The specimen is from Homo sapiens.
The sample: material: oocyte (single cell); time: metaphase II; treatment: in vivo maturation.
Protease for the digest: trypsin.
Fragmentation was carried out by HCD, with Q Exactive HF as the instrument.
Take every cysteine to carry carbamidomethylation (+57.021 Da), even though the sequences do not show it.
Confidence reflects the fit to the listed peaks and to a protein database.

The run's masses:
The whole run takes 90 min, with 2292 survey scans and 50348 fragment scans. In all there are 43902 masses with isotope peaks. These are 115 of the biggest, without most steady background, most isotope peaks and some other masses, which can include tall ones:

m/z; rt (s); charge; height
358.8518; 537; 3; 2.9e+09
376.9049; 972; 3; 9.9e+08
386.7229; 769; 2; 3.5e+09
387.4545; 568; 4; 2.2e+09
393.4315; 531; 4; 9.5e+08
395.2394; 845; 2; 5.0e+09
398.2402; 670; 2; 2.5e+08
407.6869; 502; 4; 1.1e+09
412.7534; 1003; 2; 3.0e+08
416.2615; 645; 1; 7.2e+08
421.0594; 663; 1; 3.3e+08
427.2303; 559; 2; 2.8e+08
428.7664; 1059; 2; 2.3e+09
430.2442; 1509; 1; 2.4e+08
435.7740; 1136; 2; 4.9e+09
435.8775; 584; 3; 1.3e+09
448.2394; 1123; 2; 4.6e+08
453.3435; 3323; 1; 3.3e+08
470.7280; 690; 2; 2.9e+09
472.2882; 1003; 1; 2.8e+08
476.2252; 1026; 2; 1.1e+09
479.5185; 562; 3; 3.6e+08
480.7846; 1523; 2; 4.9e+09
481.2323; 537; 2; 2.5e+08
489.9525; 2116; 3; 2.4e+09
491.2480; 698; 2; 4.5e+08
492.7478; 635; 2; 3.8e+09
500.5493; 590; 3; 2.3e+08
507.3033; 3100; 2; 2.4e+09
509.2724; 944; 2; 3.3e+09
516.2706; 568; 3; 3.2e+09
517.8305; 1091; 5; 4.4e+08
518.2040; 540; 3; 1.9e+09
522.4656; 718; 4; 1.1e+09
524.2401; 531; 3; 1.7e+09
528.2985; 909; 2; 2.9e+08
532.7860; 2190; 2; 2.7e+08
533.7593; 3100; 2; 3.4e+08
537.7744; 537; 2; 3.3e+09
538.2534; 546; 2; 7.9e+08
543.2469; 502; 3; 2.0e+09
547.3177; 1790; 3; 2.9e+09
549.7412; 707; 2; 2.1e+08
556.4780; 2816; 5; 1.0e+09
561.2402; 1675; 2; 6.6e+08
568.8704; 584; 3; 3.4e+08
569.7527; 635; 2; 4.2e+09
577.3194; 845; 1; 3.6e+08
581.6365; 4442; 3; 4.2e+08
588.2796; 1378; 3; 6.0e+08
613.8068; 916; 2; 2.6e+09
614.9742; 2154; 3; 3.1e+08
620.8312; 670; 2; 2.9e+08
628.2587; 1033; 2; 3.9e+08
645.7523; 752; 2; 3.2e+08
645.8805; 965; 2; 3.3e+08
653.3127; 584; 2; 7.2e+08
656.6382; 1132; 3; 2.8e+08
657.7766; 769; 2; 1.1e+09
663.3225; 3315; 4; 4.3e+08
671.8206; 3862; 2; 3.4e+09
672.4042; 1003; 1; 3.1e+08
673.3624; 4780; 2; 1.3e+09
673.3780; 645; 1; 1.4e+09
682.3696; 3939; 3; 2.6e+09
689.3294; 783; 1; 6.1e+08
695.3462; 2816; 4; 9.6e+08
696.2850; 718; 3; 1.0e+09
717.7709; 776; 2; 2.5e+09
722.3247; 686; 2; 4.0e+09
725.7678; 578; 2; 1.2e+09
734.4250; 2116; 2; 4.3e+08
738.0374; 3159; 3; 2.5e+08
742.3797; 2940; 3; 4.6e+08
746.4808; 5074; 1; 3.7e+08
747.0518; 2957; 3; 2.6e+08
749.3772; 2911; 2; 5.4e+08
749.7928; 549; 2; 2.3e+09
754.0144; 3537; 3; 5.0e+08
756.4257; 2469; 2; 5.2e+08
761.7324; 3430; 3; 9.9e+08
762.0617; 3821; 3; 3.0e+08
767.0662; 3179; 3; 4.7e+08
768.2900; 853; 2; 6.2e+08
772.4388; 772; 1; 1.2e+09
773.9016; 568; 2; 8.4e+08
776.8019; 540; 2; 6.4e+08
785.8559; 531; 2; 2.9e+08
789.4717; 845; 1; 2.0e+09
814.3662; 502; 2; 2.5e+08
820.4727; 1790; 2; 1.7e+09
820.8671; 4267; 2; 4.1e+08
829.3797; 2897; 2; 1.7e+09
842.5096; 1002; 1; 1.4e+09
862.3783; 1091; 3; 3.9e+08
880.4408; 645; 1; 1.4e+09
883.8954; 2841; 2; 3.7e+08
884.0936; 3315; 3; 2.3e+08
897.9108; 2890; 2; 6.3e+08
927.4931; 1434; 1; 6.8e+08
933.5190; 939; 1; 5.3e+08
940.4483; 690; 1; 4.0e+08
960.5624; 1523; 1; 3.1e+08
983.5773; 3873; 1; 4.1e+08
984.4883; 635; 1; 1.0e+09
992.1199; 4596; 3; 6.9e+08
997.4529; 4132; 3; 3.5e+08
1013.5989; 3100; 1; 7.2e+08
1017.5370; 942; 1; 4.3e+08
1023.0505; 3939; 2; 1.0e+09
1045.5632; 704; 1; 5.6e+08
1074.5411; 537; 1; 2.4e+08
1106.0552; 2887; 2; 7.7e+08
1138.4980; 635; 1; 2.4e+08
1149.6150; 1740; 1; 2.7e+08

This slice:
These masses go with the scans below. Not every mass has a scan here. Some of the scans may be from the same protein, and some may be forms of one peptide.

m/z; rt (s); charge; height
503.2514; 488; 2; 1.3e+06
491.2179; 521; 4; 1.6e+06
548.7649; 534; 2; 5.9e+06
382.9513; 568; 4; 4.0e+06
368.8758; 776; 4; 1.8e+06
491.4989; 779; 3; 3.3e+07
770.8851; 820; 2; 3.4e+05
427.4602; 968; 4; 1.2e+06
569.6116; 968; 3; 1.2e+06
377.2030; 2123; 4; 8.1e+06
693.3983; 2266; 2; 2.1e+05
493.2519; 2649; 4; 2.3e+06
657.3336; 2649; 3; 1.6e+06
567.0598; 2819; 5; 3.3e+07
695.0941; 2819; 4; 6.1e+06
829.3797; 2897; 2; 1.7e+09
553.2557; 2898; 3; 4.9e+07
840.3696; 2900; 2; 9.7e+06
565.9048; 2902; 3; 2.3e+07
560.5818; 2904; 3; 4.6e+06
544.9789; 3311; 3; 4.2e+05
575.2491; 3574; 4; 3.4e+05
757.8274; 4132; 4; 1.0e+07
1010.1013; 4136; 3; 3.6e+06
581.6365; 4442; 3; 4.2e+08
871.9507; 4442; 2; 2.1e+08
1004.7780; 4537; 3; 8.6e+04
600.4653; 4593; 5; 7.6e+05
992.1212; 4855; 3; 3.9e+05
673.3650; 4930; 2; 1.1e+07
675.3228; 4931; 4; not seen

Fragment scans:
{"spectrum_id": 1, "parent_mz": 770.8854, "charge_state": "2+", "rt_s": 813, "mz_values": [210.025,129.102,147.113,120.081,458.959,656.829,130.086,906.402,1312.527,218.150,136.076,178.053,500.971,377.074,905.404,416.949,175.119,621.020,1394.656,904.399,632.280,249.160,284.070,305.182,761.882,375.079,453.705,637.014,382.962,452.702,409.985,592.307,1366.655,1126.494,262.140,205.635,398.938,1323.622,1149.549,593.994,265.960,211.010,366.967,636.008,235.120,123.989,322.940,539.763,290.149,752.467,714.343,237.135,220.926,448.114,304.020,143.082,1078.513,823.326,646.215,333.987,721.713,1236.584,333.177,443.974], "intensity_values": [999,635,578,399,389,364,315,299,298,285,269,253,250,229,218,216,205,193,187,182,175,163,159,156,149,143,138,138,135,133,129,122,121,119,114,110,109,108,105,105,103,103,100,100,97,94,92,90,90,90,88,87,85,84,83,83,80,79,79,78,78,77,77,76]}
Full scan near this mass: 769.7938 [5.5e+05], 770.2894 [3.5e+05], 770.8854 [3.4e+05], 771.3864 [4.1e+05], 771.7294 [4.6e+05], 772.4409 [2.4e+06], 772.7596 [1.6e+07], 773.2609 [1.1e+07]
Peptide call: LDELRDEGKASSAK, carrying a sodium ion in place of a proton (+21.982 Da) at an undetermined site
Match probability: 90%
From: Albumin (ALB, P02768)
Peak assignments: {"147.113": "y1", "218.150": "y2", "305.182": "y3", "656.829": "y12^2", "714.343": "y13^2", "1078.513": "b9", "539.763": "b9^2", "1149.549": "b10", "1236.584": "b11", "1323.622": "b12", "1394.656": "b13", "129.102": "y1-18", "130.086": "y1-17", "1366.655": "a13", "761.882": "p-18^2"}

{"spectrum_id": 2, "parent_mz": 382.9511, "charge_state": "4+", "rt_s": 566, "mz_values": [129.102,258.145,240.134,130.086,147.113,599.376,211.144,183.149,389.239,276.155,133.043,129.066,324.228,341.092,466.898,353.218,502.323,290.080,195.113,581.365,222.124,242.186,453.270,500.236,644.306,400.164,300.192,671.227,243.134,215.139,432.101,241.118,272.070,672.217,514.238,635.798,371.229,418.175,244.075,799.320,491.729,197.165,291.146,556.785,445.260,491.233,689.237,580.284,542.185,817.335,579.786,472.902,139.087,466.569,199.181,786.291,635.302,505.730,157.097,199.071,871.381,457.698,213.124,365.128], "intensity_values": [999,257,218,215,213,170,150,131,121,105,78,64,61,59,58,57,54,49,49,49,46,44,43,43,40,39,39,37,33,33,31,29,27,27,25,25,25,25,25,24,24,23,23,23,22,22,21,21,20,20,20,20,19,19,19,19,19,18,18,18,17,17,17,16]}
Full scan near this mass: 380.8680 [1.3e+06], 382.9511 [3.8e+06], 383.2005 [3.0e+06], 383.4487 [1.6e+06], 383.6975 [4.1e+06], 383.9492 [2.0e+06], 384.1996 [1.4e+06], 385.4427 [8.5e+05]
Peptide call: LKECCE[Dehydrated]KPLLEK
Match probability: 80%
Not ruled out: LKE[Dehydrated]CCEKPLLEK 10%
From: Albumin (ALB, P02768)
Peak assignments for the first candidate: {"147.113": "y1", "276.155": "y2", "389.239": "y3", "502.323": "y4", "599.376": "y5", "300.192": "y5^2", "579.786": "y9^2", "644.306": "y10^2", "242.186": "b2", "371.229": "b3", "514.238": "b8^2", "129.102": "y1-18", "130.086": "y1-17", "258.145": "y2-18", "581.365": "y5-18", "635.302": "y10-18^2", "635.798": "y10-17^2", "353.218": "b3-18", "505.730": "b8-17^2", "324.228": "internal PLL", "400.164": "internal CE[Dehydrated]K", "418.175": "internal KEC", "432.101": "internal CCE[Dehydrated]", "453.270": "internal PLLE", "133.043": "immonium C(cam)", "580.284": "y9^2 iso1"}

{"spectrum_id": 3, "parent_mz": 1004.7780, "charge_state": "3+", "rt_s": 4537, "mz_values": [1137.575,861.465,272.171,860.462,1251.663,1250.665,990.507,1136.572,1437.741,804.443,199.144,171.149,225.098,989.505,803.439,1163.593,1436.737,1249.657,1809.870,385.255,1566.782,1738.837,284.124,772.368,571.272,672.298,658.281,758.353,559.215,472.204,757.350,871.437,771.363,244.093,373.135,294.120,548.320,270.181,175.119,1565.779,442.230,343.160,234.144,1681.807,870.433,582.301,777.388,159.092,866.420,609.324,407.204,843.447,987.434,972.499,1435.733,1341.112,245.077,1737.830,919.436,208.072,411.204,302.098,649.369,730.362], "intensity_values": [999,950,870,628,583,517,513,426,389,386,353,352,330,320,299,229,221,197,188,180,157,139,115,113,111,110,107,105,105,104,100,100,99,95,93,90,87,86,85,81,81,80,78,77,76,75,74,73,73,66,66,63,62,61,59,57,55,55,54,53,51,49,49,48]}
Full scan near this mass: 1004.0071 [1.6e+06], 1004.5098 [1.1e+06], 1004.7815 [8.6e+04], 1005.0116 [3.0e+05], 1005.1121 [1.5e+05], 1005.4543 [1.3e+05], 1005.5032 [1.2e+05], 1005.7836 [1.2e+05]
Peptide call: unassigned

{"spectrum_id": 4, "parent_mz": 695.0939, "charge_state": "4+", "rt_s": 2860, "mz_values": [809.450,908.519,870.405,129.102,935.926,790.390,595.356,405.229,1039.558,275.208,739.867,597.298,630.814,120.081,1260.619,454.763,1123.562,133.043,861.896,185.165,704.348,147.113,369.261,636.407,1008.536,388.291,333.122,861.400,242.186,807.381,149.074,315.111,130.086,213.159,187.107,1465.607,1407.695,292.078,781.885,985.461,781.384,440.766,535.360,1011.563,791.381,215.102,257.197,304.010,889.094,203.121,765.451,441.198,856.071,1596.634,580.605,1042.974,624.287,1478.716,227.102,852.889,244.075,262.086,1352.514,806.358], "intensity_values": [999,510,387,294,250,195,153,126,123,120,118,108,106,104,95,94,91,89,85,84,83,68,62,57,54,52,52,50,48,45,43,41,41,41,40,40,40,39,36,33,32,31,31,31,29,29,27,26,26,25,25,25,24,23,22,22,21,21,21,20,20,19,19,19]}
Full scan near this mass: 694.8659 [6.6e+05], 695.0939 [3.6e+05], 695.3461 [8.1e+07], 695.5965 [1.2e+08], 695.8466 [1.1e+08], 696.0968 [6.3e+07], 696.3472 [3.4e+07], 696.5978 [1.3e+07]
Peptide call: unknown

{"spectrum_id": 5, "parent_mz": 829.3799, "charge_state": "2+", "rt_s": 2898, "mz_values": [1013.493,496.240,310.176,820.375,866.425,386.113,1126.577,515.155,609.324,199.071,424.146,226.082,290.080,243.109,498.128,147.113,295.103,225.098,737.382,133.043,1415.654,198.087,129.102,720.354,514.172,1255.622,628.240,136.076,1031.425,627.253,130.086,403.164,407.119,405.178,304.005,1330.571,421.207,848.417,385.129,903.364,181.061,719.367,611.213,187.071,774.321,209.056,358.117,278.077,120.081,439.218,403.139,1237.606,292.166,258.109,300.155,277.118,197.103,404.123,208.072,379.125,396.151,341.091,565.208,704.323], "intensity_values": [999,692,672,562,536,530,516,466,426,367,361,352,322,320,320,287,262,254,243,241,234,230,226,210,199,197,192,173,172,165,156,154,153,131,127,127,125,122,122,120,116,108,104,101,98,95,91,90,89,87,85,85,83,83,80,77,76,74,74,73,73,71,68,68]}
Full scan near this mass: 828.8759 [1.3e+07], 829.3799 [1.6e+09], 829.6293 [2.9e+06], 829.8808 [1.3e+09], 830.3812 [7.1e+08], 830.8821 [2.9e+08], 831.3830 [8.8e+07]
Peptide call: QNCELFEQLGEYK
Match probability: 99%
From: Albumin (ALB, P02768)
Peak assignments: {"147.113": "y1", "310.176": "y2", "439.218": "y3", "496.240": "y4", "609.324": "y5", "737.382": "y6", "866.425": "y7", "1013.493": "y8", "1126.577": "y9", "1255.622": "y10", "1415.654": "y11", "243.109": "b2", "403.139": "b3", "129.102": "y1-18", "130.086": "y1-17", "292.166": "y2-18", "421.207": "y3-18", "719.367": "y6-18", "720.354": "y6-17", "848.417": "y7-18", "1237.606": "y10-18", "225.098": "b2-18", "226.082": "b2-17", "385.129": "b3-18", "386.113": "b3-17", "514.172": "b4-18", "515.155": "b4-17", "627.253": "b5-18", "628.240": "b5-17", "774.321": "b6-18", "903.364": "b7-18", "1031.425": "b8-18", "1330.571": "b11-18", "820.375": "p-18^2", "187.071": "internal GE", "258.109": "internal EQ", "277.118": "internal FE", "290.080": "internal CE", "300.155": "internal LGE", "403.164": "internal CEL", "404.123": "internal NCE", "405.178": "internal FEQ", "120.081": "immonium F", "133.043": "immonium C(cam)", "136.076": "immonium Y"}

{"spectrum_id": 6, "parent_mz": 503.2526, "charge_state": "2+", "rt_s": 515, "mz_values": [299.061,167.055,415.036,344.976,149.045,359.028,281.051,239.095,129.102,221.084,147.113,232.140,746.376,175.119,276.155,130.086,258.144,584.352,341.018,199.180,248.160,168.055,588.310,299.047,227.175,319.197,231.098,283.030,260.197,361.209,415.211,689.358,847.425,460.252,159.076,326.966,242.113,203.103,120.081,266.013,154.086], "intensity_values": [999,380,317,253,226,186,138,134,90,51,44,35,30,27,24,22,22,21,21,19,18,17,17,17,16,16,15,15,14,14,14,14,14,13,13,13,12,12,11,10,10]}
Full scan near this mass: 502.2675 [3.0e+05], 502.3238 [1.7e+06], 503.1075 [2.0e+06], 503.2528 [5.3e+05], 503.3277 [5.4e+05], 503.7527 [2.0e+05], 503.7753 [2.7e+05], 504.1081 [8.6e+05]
Peptide call: GTTGTQLN[Deamidated]GR
Match probability: 85%
From: Protein LSM14 homolog B (LSM14B, Q9BX40)
Peak assignments: {"175.119": "y1", "232.140": "y2", "460.252": "y4", "588.310": "y5", "689.358": "y6", "746.376": "y7", "847.425": "y8", "159.076": "b2", "415.211": "y8-18^2", "242.113": "b3-18"}

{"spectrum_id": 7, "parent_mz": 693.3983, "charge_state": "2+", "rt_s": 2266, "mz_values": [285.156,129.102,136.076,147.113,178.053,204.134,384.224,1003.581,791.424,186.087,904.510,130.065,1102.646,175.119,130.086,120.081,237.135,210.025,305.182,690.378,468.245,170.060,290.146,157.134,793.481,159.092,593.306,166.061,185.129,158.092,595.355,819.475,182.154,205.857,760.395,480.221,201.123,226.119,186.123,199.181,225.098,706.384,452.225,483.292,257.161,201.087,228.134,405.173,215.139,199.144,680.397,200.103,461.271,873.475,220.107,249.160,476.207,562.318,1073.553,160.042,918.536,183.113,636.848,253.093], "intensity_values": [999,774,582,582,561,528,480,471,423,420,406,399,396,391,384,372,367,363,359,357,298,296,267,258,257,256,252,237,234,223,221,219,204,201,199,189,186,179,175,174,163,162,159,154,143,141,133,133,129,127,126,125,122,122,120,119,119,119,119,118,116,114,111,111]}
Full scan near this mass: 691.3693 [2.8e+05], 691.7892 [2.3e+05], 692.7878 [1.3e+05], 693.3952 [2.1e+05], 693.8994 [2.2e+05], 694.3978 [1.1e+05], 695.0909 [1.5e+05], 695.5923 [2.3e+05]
Peptide call: LNDHLLLVYTGK
Match probability: 90%
From: L-fucose kinase (FCSK, Q8N0W3)
Peak assignments: {"147.113": "y1", "204.134": "y2", "305.182": "y3", "468.245": "y4", "680.397": "y6", "793.481": "y7", "636.848": "y11^2", "228.134": "b2", "480.221": "b4", "593.306": "b5", "706.384": "b6", "819.475": "b7", "918.536": "b8", "129.102": "y1-18", "130.086": "y1-17", "186.123": "y2-18", "452.225": "a4", "136.076": "immonium Y"}

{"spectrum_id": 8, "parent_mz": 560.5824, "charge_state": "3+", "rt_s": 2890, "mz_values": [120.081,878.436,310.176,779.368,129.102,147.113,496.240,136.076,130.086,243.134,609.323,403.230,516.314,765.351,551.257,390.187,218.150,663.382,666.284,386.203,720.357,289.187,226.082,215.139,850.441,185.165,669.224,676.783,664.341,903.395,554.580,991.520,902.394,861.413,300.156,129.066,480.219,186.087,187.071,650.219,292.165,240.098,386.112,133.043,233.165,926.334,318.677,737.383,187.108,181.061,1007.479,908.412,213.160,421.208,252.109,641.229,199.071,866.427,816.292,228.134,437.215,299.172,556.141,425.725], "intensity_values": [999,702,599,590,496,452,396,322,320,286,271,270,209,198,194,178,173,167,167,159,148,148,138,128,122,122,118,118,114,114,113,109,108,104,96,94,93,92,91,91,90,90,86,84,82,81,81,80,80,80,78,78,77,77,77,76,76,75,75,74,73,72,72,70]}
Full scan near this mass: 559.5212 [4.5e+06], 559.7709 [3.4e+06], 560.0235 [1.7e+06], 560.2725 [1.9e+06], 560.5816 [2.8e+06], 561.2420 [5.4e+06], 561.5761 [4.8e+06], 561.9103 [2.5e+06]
Relative to scan 5, this peptide measures about 21.98 Da heavier. Recurring here: scan 5's y1, y2, y4, y5, y6 and y7.
Peptide call: QNCELFEQLGEYK + a sodium ion in place of a proton (+21.982 Da) (site open)
Match probability: 90%
From: Albumin (ALB, P02768)
Peak assignments: {"147.113": "y1", "310.176": "y2", "496.240": "y4", "609.323": "y5", "737.383": "y6", "866.427": "y7", "129.102": "y1-18", "130.086": "y1-17", "292.165": "y2-18", "421.208": "y3-18", "720.357": "y6-17", "226.082": "b2-17", "386.112": "b3-17", "650.219": "b5-17", "926.334": "b7-17", "554.580": "p-18^3", "299.172": "internal QLG", "300.156": "internal LGE", "120.081": "immonium F", "133.043": "immonium C(cam)", "136.076": "immonium Y"}

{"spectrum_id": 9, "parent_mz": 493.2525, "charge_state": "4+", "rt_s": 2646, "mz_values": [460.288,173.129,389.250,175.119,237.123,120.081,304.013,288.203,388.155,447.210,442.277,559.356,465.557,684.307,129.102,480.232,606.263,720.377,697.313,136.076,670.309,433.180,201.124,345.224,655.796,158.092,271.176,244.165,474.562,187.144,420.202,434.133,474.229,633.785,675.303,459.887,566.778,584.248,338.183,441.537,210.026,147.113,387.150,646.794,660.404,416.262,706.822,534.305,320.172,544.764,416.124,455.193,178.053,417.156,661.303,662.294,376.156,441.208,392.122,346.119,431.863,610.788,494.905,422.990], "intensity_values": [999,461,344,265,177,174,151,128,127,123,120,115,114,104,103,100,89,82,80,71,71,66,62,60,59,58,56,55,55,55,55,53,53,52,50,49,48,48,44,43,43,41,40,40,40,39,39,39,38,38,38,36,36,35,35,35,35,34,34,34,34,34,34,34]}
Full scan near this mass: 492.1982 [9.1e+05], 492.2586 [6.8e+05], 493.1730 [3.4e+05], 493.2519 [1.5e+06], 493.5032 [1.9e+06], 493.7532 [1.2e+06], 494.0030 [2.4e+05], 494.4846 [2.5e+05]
Peptide call: SLHTLFGDKLCTVATLR + a calcium ion in place of two protons (+37.947 Da) (site open)
Match probability: 90%
From: Albumin (ALB, P02768)
Peak assignments: {"175.119": "y1", "288.203": "y2", "389.250": "y3", "460.288": "y4", "559.356": "y5", "660.404": "y6", "201.124": "b2", "338.183": "b3", "455.193": "b8^2", "655.796": "b11^2", "158.092": "y1-17", "271.176": "y2-17", "442.277": "y4-18", "320.172": "b3-18", "534.305": "b5-18", "566.778": "b10-18^2", "646.794": "b11-18^2", "697.313": "b12-18^2", "173.129": "a2", "120.081": "immonium F"}

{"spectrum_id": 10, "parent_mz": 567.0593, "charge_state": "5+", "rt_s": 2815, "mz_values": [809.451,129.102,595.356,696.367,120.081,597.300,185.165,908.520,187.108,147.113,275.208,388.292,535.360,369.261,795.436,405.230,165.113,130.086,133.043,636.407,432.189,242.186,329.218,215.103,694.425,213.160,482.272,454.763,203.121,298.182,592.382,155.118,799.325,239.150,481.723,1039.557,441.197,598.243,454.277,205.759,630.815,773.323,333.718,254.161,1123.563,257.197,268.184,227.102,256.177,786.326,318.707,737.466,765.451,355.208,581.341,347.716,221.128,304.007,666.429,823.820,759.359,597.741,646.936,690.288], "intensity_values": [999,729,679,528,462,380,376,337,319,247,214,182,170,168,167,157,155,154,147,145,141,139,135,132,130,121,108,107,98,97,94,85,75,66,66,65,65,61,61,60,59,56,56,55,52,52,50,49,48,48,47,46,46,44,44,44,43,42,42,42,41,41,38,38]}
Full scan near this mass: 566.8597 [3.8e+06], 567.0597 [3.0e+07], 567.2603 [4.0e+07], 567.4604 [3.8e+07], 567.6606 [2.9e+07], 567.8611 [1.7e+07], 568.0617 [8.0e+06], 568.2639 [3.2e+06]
Peptide call: unidentified

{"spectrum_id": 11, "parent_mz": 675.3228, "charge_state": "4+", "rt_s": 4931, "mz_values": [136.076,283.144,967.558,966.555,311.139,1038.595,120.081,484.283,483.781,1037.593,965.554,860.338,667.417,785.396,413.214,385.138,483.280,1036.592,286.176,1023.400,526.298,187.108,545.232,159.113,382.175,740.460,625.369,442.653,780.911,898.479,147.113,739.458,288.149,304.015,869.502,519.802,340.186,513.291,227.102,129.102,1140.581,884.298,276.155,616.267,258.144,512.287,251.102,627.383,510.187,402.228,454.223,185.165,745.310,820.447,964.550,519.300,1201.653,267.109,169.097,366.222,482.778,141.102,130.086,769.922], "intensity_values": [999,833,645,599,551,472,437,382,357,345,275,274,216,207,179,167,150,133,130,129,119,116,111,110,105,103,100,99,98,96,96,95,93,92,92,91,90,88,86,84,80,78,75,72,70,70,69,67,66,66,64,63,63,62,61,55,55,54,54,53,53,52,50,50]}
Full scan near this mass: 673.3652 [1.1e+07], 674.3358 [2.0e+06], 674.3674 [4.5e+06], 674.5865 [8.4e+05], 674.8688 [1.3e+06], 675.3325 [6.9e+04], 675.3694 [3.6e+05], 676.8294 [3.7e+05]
Peptide call: RMPCAEDYLSVVLNQLCVLHEK, carrying an aluminium ion in place of three protons (+23.958 Da) at an undetermined site
Match probability: 90%
From: Albumin (ALB, P02768)
Peak assignments: {"147.113": "y1", "276.155": "y2", "413.214": "y3", "526.298": "y4", "625.369": "y5", "785.396": "y6", "898.479": "y7", "1140.581": "y9", "769.922": "y13^2", "288.149": "b2", "545.232": "b4", "616.267": "b5", "385.138": "b6^2", "884.298": "b7", "442.653": "b7^2", "129.102": "y1-18", "130.086": "y1-17", "258.144": "y2-18", "286.176": "internal SVV", "136.076": "immonium Y"}

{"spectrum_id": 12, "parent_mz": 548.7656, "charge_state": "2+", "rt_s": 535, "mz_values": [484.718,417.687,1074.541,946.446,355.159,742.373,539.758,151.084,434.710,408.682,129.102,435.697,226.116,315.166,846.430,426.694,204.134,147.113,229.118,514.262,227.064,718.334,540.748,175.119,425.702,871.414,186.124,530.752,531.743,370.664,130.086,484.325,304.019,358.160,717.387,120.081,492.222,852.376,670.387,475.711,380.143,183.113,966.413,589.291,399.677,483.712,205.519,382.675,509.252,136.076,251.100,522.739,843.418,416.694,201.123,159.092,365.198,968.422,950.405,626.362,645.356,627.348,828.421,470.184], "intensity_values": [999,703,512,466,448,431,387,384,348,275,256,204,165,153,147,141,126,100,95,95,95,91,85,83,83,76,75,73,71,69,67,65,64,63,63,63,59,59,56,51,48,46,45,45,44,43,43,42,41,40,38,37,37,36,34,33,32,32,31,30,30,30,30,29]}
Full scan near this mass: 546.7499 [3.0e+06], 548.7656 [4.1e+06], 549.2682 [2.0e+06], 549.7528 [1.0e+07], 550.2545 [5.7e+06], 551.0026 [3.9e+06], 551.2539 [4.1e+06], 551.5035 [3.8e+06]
Relative to scan 1, the neutral mass is about 444.24 Da lighter. The peaks in common include scan 1's y1. Moved by the same mass, divided by the ion's charge: that scan's y12^2 to 434.710 (y7^2 here), y13^2 to 492.222 (y8^2 here).
Peptide call: LDELRDEGK plus a sodium ion in place of a proton (+21.982 Da), site not determined
Match probability: 75%
Not ruled out: LDERLDEGK, carrying a sodium ion in place of a proton (+21.982 Da) at an undetermined site 15%
From: Albumin (ALB, P02768), if the peptide is right
Peak assignments for the first candidate: {"147.113": "y1", "204.134": "y2", "355.159": "y3", "470.184": "y4", "434.710": "y7^2", "492.222": "y8^2", "229.118": "b2", "358.160": "b3", "627.348": "b5", "742.373": "b6", "475.711": "b8^2", "129.102": "y1-18", "130.086": "y1-17", "186.124": "y2-18", "425.702": "y7-18^2", "966.413": "y8-17", "483.712": "y8-17^2", "201.123": "a2", "539.758": "p-18^2", "514.262": "internal DELR"}

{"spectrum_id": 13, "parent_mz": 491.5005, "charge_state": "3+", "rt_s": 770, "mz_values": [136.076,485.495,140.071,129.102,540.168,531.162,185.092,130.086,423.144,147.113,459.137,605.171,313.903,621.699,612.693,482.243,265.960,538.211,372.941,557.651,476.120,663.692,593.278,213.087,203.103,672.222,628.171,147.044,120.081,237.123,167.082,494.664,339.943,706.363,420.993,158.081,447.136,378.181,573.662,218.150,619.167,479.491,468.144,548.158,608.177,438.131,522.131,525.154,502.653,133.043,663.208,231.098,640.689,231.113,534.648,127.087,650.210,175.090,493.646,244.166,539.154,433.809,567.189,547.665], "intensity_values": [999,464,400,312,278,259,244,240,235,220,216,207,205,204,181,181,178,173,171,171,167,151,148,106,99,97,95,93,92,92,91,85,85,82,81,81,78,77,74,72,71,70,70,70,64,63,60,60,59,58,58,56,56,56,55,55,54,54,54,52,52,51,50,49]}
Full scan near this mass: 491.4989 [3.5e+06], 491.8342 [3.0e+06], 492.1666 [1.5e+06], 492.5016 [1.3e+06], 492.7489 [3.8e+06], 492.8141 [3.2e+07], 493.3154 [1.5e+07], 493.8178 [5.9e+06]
Peptide call: ETYGEMADCCAK and a calcium ion in place of two protons (+37.947 Da), position not fixed by the fragments
Match probability: 90%
From: Albumin (ALB, P02768)
Peak assignments: {"147.113": "y1", "218.150": "y2", "378.181": "y3", "538.211": "y4", "540.168": "y9^2", "621.699": "y10^2", "672.222": "y11^2", "231.098": "b2", "129.102": "y1-18", "130.086": "y1-17", "502.653": "y8-18^2", "531.162": "y9-18^2", "612.693": "y10-18^2", "213.087": "b2-18", "203.103": "a2", "485.495": "p-18^3", "133.043": "immonium C(cam)", "136.076": "immonium Y"}

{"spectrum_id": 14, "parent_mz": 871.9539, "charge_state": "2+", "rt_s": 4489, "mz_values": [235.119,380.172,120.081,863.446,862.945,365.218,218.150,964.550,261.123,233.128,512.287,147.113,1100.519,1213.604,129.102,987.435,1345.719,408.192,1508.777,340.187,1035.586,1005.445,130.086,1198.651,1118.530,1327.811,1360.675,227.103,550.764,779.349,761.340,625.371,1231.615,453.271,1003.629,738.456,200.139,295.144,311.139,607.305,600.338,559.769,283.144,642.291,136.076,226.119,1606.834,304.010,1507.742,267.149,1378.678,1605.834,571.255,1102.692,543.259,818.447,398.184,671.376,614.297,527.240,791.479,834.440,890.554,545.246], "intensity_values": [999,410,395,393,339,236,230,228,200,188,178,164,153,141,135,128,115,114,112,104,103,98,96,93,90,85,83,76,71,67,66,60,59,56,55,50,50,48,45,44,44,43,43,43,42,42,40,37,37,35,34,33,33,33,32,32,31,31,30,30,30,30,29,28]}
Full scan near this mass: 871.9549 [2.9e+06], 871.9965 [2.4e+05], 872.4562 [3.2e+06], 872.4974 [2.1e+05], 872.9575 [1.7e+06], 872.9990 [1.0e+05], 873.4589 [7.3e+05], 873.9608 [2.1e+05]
Peptide call: HPYFYAPELLFFAK
Match probability: 99%
From: Albumin (ALB, P02768)
Peak assignments: {"147.113": "y1", "218.150": "y2", "365.218": "y3", "512.287": "y4", "625.371": "y5", "738.456": "y6", "964.550": "y8", "1035.586": "y9", "1198.651": "y10", "1345.719": "y11", "1508.777": "y12", "1605.834": "y13", "235.119": "b2", "398.184": "b3", "545.246": "b4", "779.349": "b6", "1005.445": "b8", "1118.530": "b9", "559.769": "b9^2", "1231.615": "b10", "1378.678": "b11", "129.102": "y1-18", "130.086": "y1-17", "200.139": "y2-18", "380.172": "b3-18", "527.240": "b4-18", "761.340": "b6-18", "987.435": "b8-18", "1100.519": "b9-18", "550.764": "b9-18^2", "1213.604": "b10-18", "607.305": "b10-18^2", "1360.675": "b11-18", "1507.742": "b12-18", "862.945": "p-18^2", "227.103": "internal PE", "233.128": "internal PY-28", "261.123": "internal PY", "267.149": "internal FF-28", "283.144": "internal YF-28", "295.144": "internal FF", "311.139": "internal YF", "340.187": "internal PEL", "408.192": "internal PYF", "453.271": "internal PELL", "571.255": "internal PYFY", "600.338": "internal PELLF", "642.291": "internal PYFYA", "120.081": "immonium F", "136.076": "immonium Y", "863.446": "p-18^2 iso1", "1606.834": "y13 iso1"}

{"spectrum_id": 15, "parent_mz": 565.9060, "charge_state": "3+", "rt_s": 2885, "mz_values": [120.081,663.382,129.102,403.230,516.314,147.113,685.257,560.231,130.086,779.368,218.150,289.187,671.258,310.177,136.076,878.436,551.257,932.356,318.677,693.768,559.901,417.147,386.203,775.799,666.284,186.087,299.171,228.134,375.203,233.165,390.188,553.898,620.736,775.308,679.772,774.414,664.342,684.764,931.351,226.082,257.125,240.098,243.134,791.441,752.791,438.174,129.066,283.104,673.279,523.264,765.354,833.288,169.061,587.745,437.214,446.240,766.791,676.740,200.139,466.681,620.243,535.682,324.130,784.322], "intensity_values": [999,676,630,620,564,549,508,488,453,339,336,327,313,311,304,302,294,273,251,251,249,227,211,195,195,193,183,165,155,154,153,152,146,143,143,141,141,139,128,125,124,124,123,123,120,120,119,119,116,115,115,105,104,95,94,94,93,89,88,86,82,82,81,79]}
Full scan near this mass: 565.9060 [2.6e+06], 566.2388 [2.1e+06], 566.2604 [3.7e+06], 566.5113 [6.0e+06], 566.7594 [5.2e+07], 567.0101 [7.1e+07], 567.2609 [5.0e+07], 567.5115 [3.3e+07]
Peptide call: QNCELFEQLGEYK plus a calcium ion in place of two protons (+37.947 Da), site not determined
Match probability: 30%
Not ruled out: NANCTSDFEEYFAK 25%
From: Albumin (ALB, P02768), if the peptide is right
Peak assignments for the first candidate: {"147.113": "y1", "310.177": "y2", "784.322": "y12^2", "129.102": "y1-18", "130.086": "y1-17", "775.799": "y12-17^2", "226.082": "b2-17", "775.308": "b6-17", "559.901": "p-18^3", "560.231": "p-17^3", "299.171": "internal QLG", "120.081": "immonium F", "136.076": "immonium Y"}

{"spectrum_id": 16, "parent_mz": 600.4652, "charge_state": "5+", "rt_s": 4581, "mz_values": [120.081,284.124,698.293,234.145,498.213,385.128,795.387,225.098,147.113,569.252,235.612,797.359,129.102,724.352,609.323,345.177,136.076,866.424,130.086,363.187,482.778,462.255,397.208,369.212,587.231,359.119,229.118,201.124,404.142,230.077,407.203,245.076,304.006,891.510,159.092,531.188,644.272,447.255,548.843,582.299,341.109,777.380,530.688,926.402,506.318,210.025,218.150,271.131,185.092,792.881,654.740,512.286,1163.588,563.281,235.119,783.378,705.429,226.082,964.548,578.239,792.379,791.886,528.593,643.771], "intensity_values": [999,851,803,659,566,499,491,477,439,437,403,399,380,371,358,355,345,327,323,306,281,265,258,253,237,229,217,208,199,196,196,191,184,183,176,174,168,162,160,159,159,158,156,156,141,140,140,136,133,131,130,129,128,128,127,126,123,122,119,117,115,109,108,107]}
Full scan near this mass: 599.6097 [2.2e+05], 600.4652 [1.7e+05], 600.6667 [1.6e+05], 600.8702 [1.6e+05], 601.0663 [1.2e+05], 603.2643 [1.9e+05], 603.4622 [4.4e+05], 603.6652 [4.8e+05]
Peptide call: SHCIAEVENDEMPADLPSLAADFVESK, carrying an aluminium ion in place of three protons (+23.958 Da) at an undetermined site
Match probability: 90%
From: Albumin (ALB, P02768)
Peak assignments: {"147.113": "y1", "234.145": "y2", "363.187": "y3", "462.255": "y4", "609.323": "y5", "724.352": "y6", "795.387": "y7", "866.424": "y8", "1163.588": "y11", "582.299": "y11^2", "225.098": "b2", "385.128": "b3", "498.213": "b4", "569.252": "b5", "698.293": "b6", "797.359": "b7", "926.402": "b8", "578.239": "b10^2", "654.740": "b11^2", "129.102": "y1-18", "130.086": "y1-17", "345.177": "y3-18", "777.380": "y7-18", "185.092": "internal PS", "201.124": "internal SL", "229.118": "internal EV", "230.077": "internal ND", "284.124": "internal PAD", "341.109": "internal END-18", "359.119": "internal END", "369.212": "internal PSLA", "397.208": "internal PADL", "120.081": "immonium F"}

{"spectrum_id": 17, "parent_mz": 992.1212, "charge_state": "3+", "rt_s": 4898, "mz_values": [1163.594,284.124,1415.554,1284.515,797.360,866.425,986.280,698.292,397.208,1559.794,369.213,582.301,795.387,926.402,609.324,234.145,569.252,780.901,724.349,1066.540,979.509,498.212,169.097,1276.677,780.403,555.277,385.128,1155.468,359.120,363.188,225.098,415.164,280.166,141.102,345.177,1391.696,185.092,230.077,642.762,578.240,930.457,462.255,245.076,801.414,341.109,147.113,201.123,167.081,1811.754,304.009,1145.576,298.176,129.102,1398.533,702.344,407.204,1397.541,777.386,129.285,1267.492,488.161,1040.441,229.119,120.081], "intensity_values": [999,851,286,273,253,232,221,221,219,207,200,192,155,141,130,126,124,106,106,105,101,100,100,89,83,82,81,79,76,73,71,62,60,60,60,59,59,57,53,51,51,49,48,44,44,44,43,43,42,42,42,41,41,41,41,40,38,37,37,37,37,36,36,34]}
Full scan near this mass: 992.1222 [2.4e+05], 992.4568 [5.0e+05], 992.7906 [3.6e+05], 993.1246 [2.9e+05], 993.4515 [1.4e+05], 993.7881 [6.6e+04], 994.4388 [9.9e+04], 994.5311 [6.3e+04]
Relative to scan 16, this peptide measures about 23.95 Da lighter. Shared peaks include that scan's y3, y4, y5, y6, y7, y8, y11 and y11^2. Moved by the same mass, divided by the ion's charge: that scan's b11^2 to 642.762.
Peptide call: SHCIAEVENDEMPADLPSLAADFVESK
Match probability: 99%
From: Albumin (ALB, P02768)
Peak assignments: {"147.113": "y1", "234.145": "y2", "363.188": "y3", "462.255": "y4", "609.324": "y5", "724.349": "y6", "795.387": "y7", "866.425": "y8", "979.509": "y9", "1066.540": "y10", "1163.594": "y11", "582.301": "y11^2", "1276.677": "y12", "1391.696": "y13", "1559.794": "y15", "780.403": "y15^2", "225.098": "b2", "385.128": "b3", "498.212": "b4", "569.252": "b5", "698.292": "b6", "797.360": "b7", "926.402": "b8", "1040.441": "b9", "1155.468": "b10", "578.240": "b10^2", "1284.515": "b11", "642.762": "b11^2", "1415.554": "b12", "1811.754": "b16", "129.102": "y1-18", "345.177": "y3-18", "1145.576": "y11-18", "1267.492": "b11-17", "1397.541": "b12-18", "1398.533": "b12-17", "141.102": "internal PA-28", "167.081": "internal PS-18", "169.097": "internal PA", "185.092": "internal PS", "201.123": "internal SL", "229.119": "internal EV", "230.077": "internal ND", "245.076": "internal DE", "280.166": "internal LPS-18", "284.124": "internal PAD", "298.176": "internal LPS", "341.109": "internal END-18", "359.120": "internal END", "369.213": "internal PSLA", "397.208": "internal PADL", "415.164": "internal MPAD", "488.161": "internal ENDE", "555.277": "internal PSLAAD", "120.081": "immonium F", "780.901": "y15^2 iso1"}

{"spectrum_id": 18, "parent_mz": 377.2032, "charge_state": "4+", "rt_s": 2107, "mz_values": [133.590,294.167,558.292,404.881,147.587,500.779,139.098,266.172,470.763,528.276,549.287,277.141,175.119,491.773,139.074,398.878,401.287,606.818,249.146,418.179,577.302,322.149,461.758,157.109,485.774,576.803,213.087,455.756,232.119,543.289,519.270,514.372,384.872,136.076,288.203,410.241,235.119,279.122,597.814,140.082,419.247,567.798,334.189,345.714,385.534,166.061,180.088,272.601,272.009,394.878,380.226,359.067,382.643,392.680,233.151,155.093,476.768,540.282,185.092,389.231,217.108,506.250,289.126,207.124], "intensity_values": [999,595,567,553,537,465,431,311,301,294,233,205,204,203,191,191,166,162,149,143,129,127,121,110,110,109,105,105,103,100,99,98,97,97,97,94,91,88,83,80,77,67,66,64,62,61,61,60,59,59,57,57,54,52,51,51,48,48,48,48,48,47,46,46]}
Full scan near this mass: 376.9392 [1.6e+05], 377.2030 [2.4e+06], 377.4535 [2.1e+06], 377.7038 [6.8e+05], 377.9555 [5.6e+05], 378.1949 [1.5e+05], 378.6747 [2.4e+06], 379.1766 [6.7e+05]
Peptide call: unknown

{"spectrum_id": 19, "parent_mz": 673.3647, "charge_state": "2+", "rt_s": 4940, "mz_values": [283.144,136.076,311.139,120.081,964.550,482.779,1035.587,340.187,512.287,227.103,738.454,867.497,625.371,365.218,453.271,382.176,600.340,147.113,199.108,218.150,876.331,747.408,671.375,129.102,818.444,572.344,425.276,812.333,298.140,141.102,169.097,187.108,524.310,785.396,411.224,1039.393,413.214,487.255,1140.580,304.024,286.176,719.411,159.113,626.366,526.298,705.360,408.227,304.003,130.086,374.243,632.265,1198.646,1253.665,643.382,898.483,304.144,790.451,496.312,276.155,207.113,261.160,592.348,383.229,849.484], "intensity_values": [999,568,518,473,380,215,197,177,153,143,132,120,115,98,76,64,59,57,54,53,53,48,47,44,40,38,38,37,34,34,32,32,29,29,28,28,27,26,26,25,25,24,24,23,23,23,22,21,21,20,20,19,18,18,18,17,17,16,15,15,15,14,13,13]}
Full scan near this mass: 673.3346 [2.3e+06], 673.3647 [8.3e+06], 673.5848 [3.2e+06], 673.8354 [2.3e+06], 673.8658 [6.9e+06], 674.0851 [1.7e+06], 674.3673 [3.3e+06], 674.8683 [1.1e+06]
Relative to scan 14, the neutral mass is about 397.18 Da lighter. The peaks in common include scan 14's y2, y3, y4, y5, y6, y8, y9 and y10. Shifted by that mass: scan 14's b6 to 382.176 (b3 here).
Peptide call: FYAPELLFFAK
Match probability: 99%
From: Albumin (ALB, P02768)
Peak assignments: {"147.113": "y1", "218.150": "y2", "365.218": "y3", "512.287": "y4", "625.371": "y5", "738.454": "y6", "867.497": "y7", "964.550": "y8", "482.779": "y8^2", "1035.587": "y9", "1198.646": "y10", "311.139": "b2", "382.176": "b3", "129.102": "y1-18", "130.086": "y1-17", "849.484": "y7-18", "283.144": "a2", "141.102": "internal AP-28", "169.097": "internal AP", "199.108": "internal PE-28", "227.103": "internal PE", "261.160": "internal LF", "298.140": "internal APE", "340.187": "internal PEL", "374.243": "internal LLF", "408.227": "internal LFF", "411.224": "internal APEL", "453.271": "internal PELL", "600.340": "internal PELLF", "747.408": "internal PELLFF", "120.081": "immonium F", "136.076": "immonium Y"}

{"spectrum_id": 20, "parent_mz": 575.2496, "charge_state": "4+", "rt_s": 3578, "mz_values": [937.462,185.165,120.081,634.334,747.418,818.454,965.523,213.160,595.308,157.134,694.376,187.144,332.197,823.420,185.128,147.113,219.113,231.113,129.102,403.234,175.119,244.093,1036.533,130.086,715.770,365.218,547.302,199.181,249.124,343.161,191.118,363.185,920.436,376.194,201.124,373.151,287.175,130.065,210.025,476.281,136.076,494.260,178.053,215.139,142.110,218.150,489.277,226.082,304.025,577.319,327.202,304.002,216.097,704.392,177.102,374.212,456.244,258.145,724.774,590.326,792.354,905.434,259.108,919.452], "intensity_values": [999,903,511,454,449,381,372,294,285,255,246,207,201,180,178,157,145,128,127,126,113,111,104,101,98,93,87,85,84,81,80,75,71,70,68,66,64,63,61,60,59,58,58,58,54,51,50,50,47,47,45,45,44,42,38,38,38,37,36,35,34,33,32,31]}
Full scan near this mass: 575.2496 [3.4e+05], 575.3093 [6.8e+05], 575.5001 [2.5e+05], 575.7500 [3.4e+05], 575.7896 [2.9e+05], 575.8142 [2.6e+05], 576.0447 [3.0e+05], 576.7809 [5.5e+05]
Peptide call: EFNAETFTFHADICTLSEK with a calcium ion in place of two protons (+37.947 Da) (unlocalised)
Match probability: 40%
From: Albumin (ALB, P02768), if the peptide is right
Peak assignments: {"147.113": "y1", "363.185": "y3", "577.319": "y5", "724.774": "b12^2", "129.102": "y1-18", "130.086": "y1-17", "258.145": "y2-18", "259.108": "b2-18", "373.151": "b3-18", "715.770": "b12-18^2", "249.124": "a2", "120.081": "immonium F"}

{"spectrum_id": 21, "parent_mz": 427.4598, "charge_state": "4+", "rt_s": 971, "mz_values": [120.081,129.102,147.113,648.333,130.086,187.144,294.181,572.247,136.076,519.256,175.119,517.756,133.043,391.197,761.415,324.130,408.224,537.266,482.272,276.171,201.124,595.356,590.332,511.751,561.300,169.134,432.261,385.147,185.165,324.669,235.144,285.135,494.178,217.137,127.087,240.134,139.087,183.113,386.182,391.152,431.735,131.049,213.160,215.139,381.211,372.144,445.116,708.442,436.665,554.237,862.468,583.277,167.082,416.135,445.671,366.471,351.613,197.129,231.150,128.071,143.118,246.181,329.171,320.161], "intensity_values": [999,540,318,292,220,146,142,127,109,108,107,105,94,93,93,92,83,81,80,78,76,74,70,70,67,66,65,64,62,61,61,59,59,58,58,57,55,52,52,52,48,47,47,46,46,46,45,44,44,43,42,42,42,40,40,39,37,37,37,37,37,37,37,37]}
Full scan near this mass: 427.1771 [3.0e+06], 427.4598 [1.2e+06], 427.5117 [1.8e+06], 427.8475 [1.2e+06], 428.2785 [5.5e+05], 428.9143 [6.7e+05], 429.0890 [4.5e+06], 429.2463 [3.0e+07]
Peptide call: TFHADICTLSEKER
Match probability: 99%
From: Albumin (ALB, P02768)
Peak assignments: {"175.119": "y1", "432.261": "y3", "561.300": "y4", "648.333": "y5", "324.669": "y5^2", "761.415": "y6", "381.211": "y6^2", "862.468": "y7", "431.735": "y7^2", "511.751": "y8^2", "386.182": "b3", "572.247": "b5", "554.237": "b5-18", "324.130": "internal HAD", "120.081": "immonium F", "133.043": "immonium C(cam)"}

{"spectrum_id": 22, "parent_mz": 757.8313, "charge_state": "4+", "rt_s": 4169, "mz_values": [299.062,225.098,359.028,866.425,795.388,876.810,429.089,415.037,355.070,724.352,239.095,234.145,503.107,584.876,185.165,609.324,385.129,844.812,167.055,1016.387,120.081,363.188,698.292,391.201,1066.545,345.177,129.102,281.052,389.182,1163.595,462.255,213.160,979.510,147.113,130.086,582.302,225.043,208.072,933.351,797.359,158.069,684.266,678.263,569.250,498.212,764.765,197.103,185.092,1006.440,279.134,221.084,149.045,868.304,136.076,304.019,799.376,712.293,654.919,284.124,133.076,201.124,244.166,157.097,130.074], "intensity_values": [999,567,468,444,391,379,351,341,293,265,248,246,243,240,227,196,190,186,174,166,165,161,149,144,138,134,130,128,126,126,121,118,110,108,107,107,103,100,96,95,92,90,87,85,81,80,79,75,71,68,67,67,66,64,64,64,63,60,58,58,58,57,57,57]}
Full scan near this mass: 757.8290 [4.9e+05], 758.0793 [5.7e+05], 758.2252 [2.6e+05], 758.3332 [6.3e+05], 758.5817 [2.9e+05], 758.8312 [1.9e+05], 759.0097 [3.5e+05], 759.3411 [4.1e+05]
Against scan 17, the neutral mass is about 53.95 Da heavier. Recurring here: that scan's y5, y6, y7, y8, y9, y10, y11 and y11^2.
Peptide call: SHCIAEVENDEM[Oxidation]PADLPSLAADFVESK plus a potassium ion in place of a proton (+37.956 Da), site not determined
Match probability: 90%
From: Albumin (ALB, P02768)
Peak assignments: {"147.113": "y1", "234.145": "y2", "363.188": "y3", "462.255": "y4", "609.324": "y5", "724.352": "y6", "795.388": "y7", "866.425": "y8", "979.510": "y9", "1066.545": "y10", "1163.595": "y11", "582.302": "y11^2", "225.098": "b2", "385.129": "b3", "498.212": "b4", "569.250": "b5", "698.292": "b6", "797.359": "b7", "876.810": "b15^2", "933.351": "b16^2", "129.102": "y1-18", "130.086": "y1-17", "345.177": "y3-18", "868.304": "b15-17^2", "1016.387": "b18-18^2", "197.103": "a2", "157.097": "internal PS-28", "185.092": "internal PS", "201.124": "internal SL", "284.124": "internal PAD", "120.081": "immonium F"}

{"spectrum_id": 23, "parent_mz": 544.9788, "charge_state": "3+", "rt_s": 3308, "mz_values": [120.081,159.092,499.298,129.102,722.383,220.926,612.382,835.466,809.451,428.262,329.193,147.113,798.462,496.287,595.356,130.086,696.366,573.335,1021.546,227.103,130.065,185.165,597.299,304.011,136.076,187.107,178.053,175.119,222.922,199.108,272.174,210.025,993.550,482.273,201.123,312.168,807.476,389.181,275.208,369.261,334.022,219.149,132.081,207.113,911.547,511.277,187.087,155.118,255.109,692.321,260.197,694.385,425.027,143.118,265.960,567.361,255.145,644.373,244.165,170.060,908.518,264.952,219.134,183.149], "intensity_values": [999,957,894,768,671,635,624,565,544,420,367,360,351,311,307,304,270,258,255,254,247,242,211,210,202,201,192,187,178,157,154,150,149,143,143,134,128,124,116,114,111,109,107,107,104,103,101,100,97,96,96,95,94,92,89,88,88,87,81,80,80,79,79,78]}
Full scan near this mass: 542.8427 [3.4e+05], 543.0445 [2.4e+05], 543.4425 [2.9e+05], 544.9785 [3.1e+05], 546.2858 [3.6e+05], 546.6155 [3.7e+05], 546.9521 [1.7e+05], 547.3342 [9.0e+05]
Peptide call: RIPEPELWLAVGPR
Match probability: 99%
From: L-fucose kinase (FCSK, Q8N0W3)
Peak assignments: {"175.119": "y1", "272.174": "y2", "329.193": "y3", "428.262": "y4", "499.298": "y5", "612.382": "y6", "798.462": "y7", "911.547": "y8", "496.287": "b4", "722.383": "b6", "835.466": "b7", "1021.546": "b8", "511.277": "b8^2", "255.145": "y2-17", "312.168": "y3-17", "482.273": "y5-17", "595.356": "y6-17", "694.385": "a6", "807.476": "a7", "993.550": "a8", "199.108": "internal PE-28", "227.103": "internal PE", "159.092": "immonium W"}

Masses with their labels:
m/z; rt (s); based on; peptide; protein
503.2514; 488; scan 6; GTTGTQLN[Deamidated]GR; LSM14B
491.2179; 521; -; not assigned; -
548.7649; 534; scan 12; LDELRDEGK, carrying a sodium ion in place of a proton (+21.982 Da) at an undetermined site (uncertain); ALB, if the peptide is right
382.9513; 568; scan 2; LKECCE[Dehydrated]KPLLEK (site uncertain); ALB
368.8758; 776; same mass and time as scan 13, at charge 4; ETYGEMADCCAK + a calcium ion in place of two protons (+37.947 Da) (site open); ALB
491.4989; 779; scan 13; ETYGEMADCCAK and a calcium ion in place of two protons (+37.947 Da), position not fixed by the fragments; ALB
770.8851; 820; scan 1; LDELRDEGKASSAK with a sodium ion in place of a proton (+21.982 Da); the site is not settled; ALB
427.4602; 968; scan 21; TFHADICTLSEKER; ALB
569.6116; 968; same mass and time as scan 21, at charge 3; TFHADICTLSEKER; ALB
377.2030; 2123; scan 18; not assigned; -
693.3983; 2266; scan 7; LNDHLLLVYTGK; FCSK
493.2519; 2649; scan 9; SLHTLFGDKLCTVATLR + a calcium ion in place of two protons (+37.947 Da) (site open); ALB
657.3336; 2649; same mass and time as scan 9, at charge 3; SLHTLFGDKLCTVATLR with a calcium ion in place of two protons (+37.947 Da); the site is not settled; ALB
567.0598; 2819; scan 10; not assigned; -
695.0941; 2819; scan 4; not assigned; -
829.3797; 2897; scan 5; QNCELFEQLGEYK; ALB
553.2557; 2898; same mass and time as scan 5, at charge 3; QNCELFEQLGEYK; ALB
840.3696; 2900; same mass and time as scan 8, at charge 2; QNCELFEQLGEYK + a sodium ion in place of a proton (+21.982 Da) (site open); ALB
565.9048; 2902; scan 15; QNCELFEQLGEYK and a calcium ion in place of two protons (+37.947 Da), position not fixed by the fragments (only a guess); ALB, if the peptide is right
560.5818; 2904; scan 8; QNCELFEQLGEYK with a sodium ion in place of a proton (+21.982 Da); the site is not settled; ALB
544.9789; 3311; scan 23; RIPEPELWLAVGPR; FCSK
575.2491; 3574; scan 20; EFNAETFTFHADICTLSEK + a calcium ion in place of two protons (+37.947 Da) (site open) (only a guess); ALB, if the peptide is right
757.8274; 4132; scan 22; SHCIAEVENDEM[Oxidation]PADLPSLAADFVESK and a potassium ion in place of a proton (+37.956 Da), position not fixed by the fragments; ALB
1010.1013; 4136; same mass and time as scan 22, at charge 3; SHCIAEVENDEM[Oxidation]PADLPSLAADFVESK, carrying a potassium ion in place of a proton (+37.956 Da) at an undetermined site; ALB
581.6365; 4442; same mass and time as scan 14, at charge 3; HPYFYAPELLFFAK; ALB
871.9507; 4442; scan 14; HPYFYAPELLFFAK; ALB
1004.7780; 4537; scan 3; not assigned; -
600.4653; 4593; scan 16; SHCIAEVENDEMPADLPSLAADFVESK plus an aluminium ion in place of three protons (+23.958 Da), site not determined; ALB
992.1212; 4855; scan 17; SHCIAEVENDEMPADLPSLAADFVESK; ALB
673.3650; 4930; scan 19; FYAPELLFFAK; ALB
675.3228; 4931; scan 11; RMPCAEDYLSVVLNQLCVLHEK, carrying an aluminium ion in place of three protons (+23.958 Da) at an undetermined site; ALB

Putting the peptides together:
- Scans 1, 2, 5, 8, 9, 11, 13, 14, 16, 17, 19, 21 and 22: 10 peptides of Albumin (ALB, P02768). These scans cover residues 89-117, 170-183, 206-219, 299-337, 414-426, 469-490 and 532-545 of its 609 residues. Scans 12, 15 and 20 may belong here too.
- Scans 7 and 23: 2 peptides of L-fucose kinase (FCSK, Q8N0W3). These scans cover residues 754-767 and 923-934 of its 1084 residues.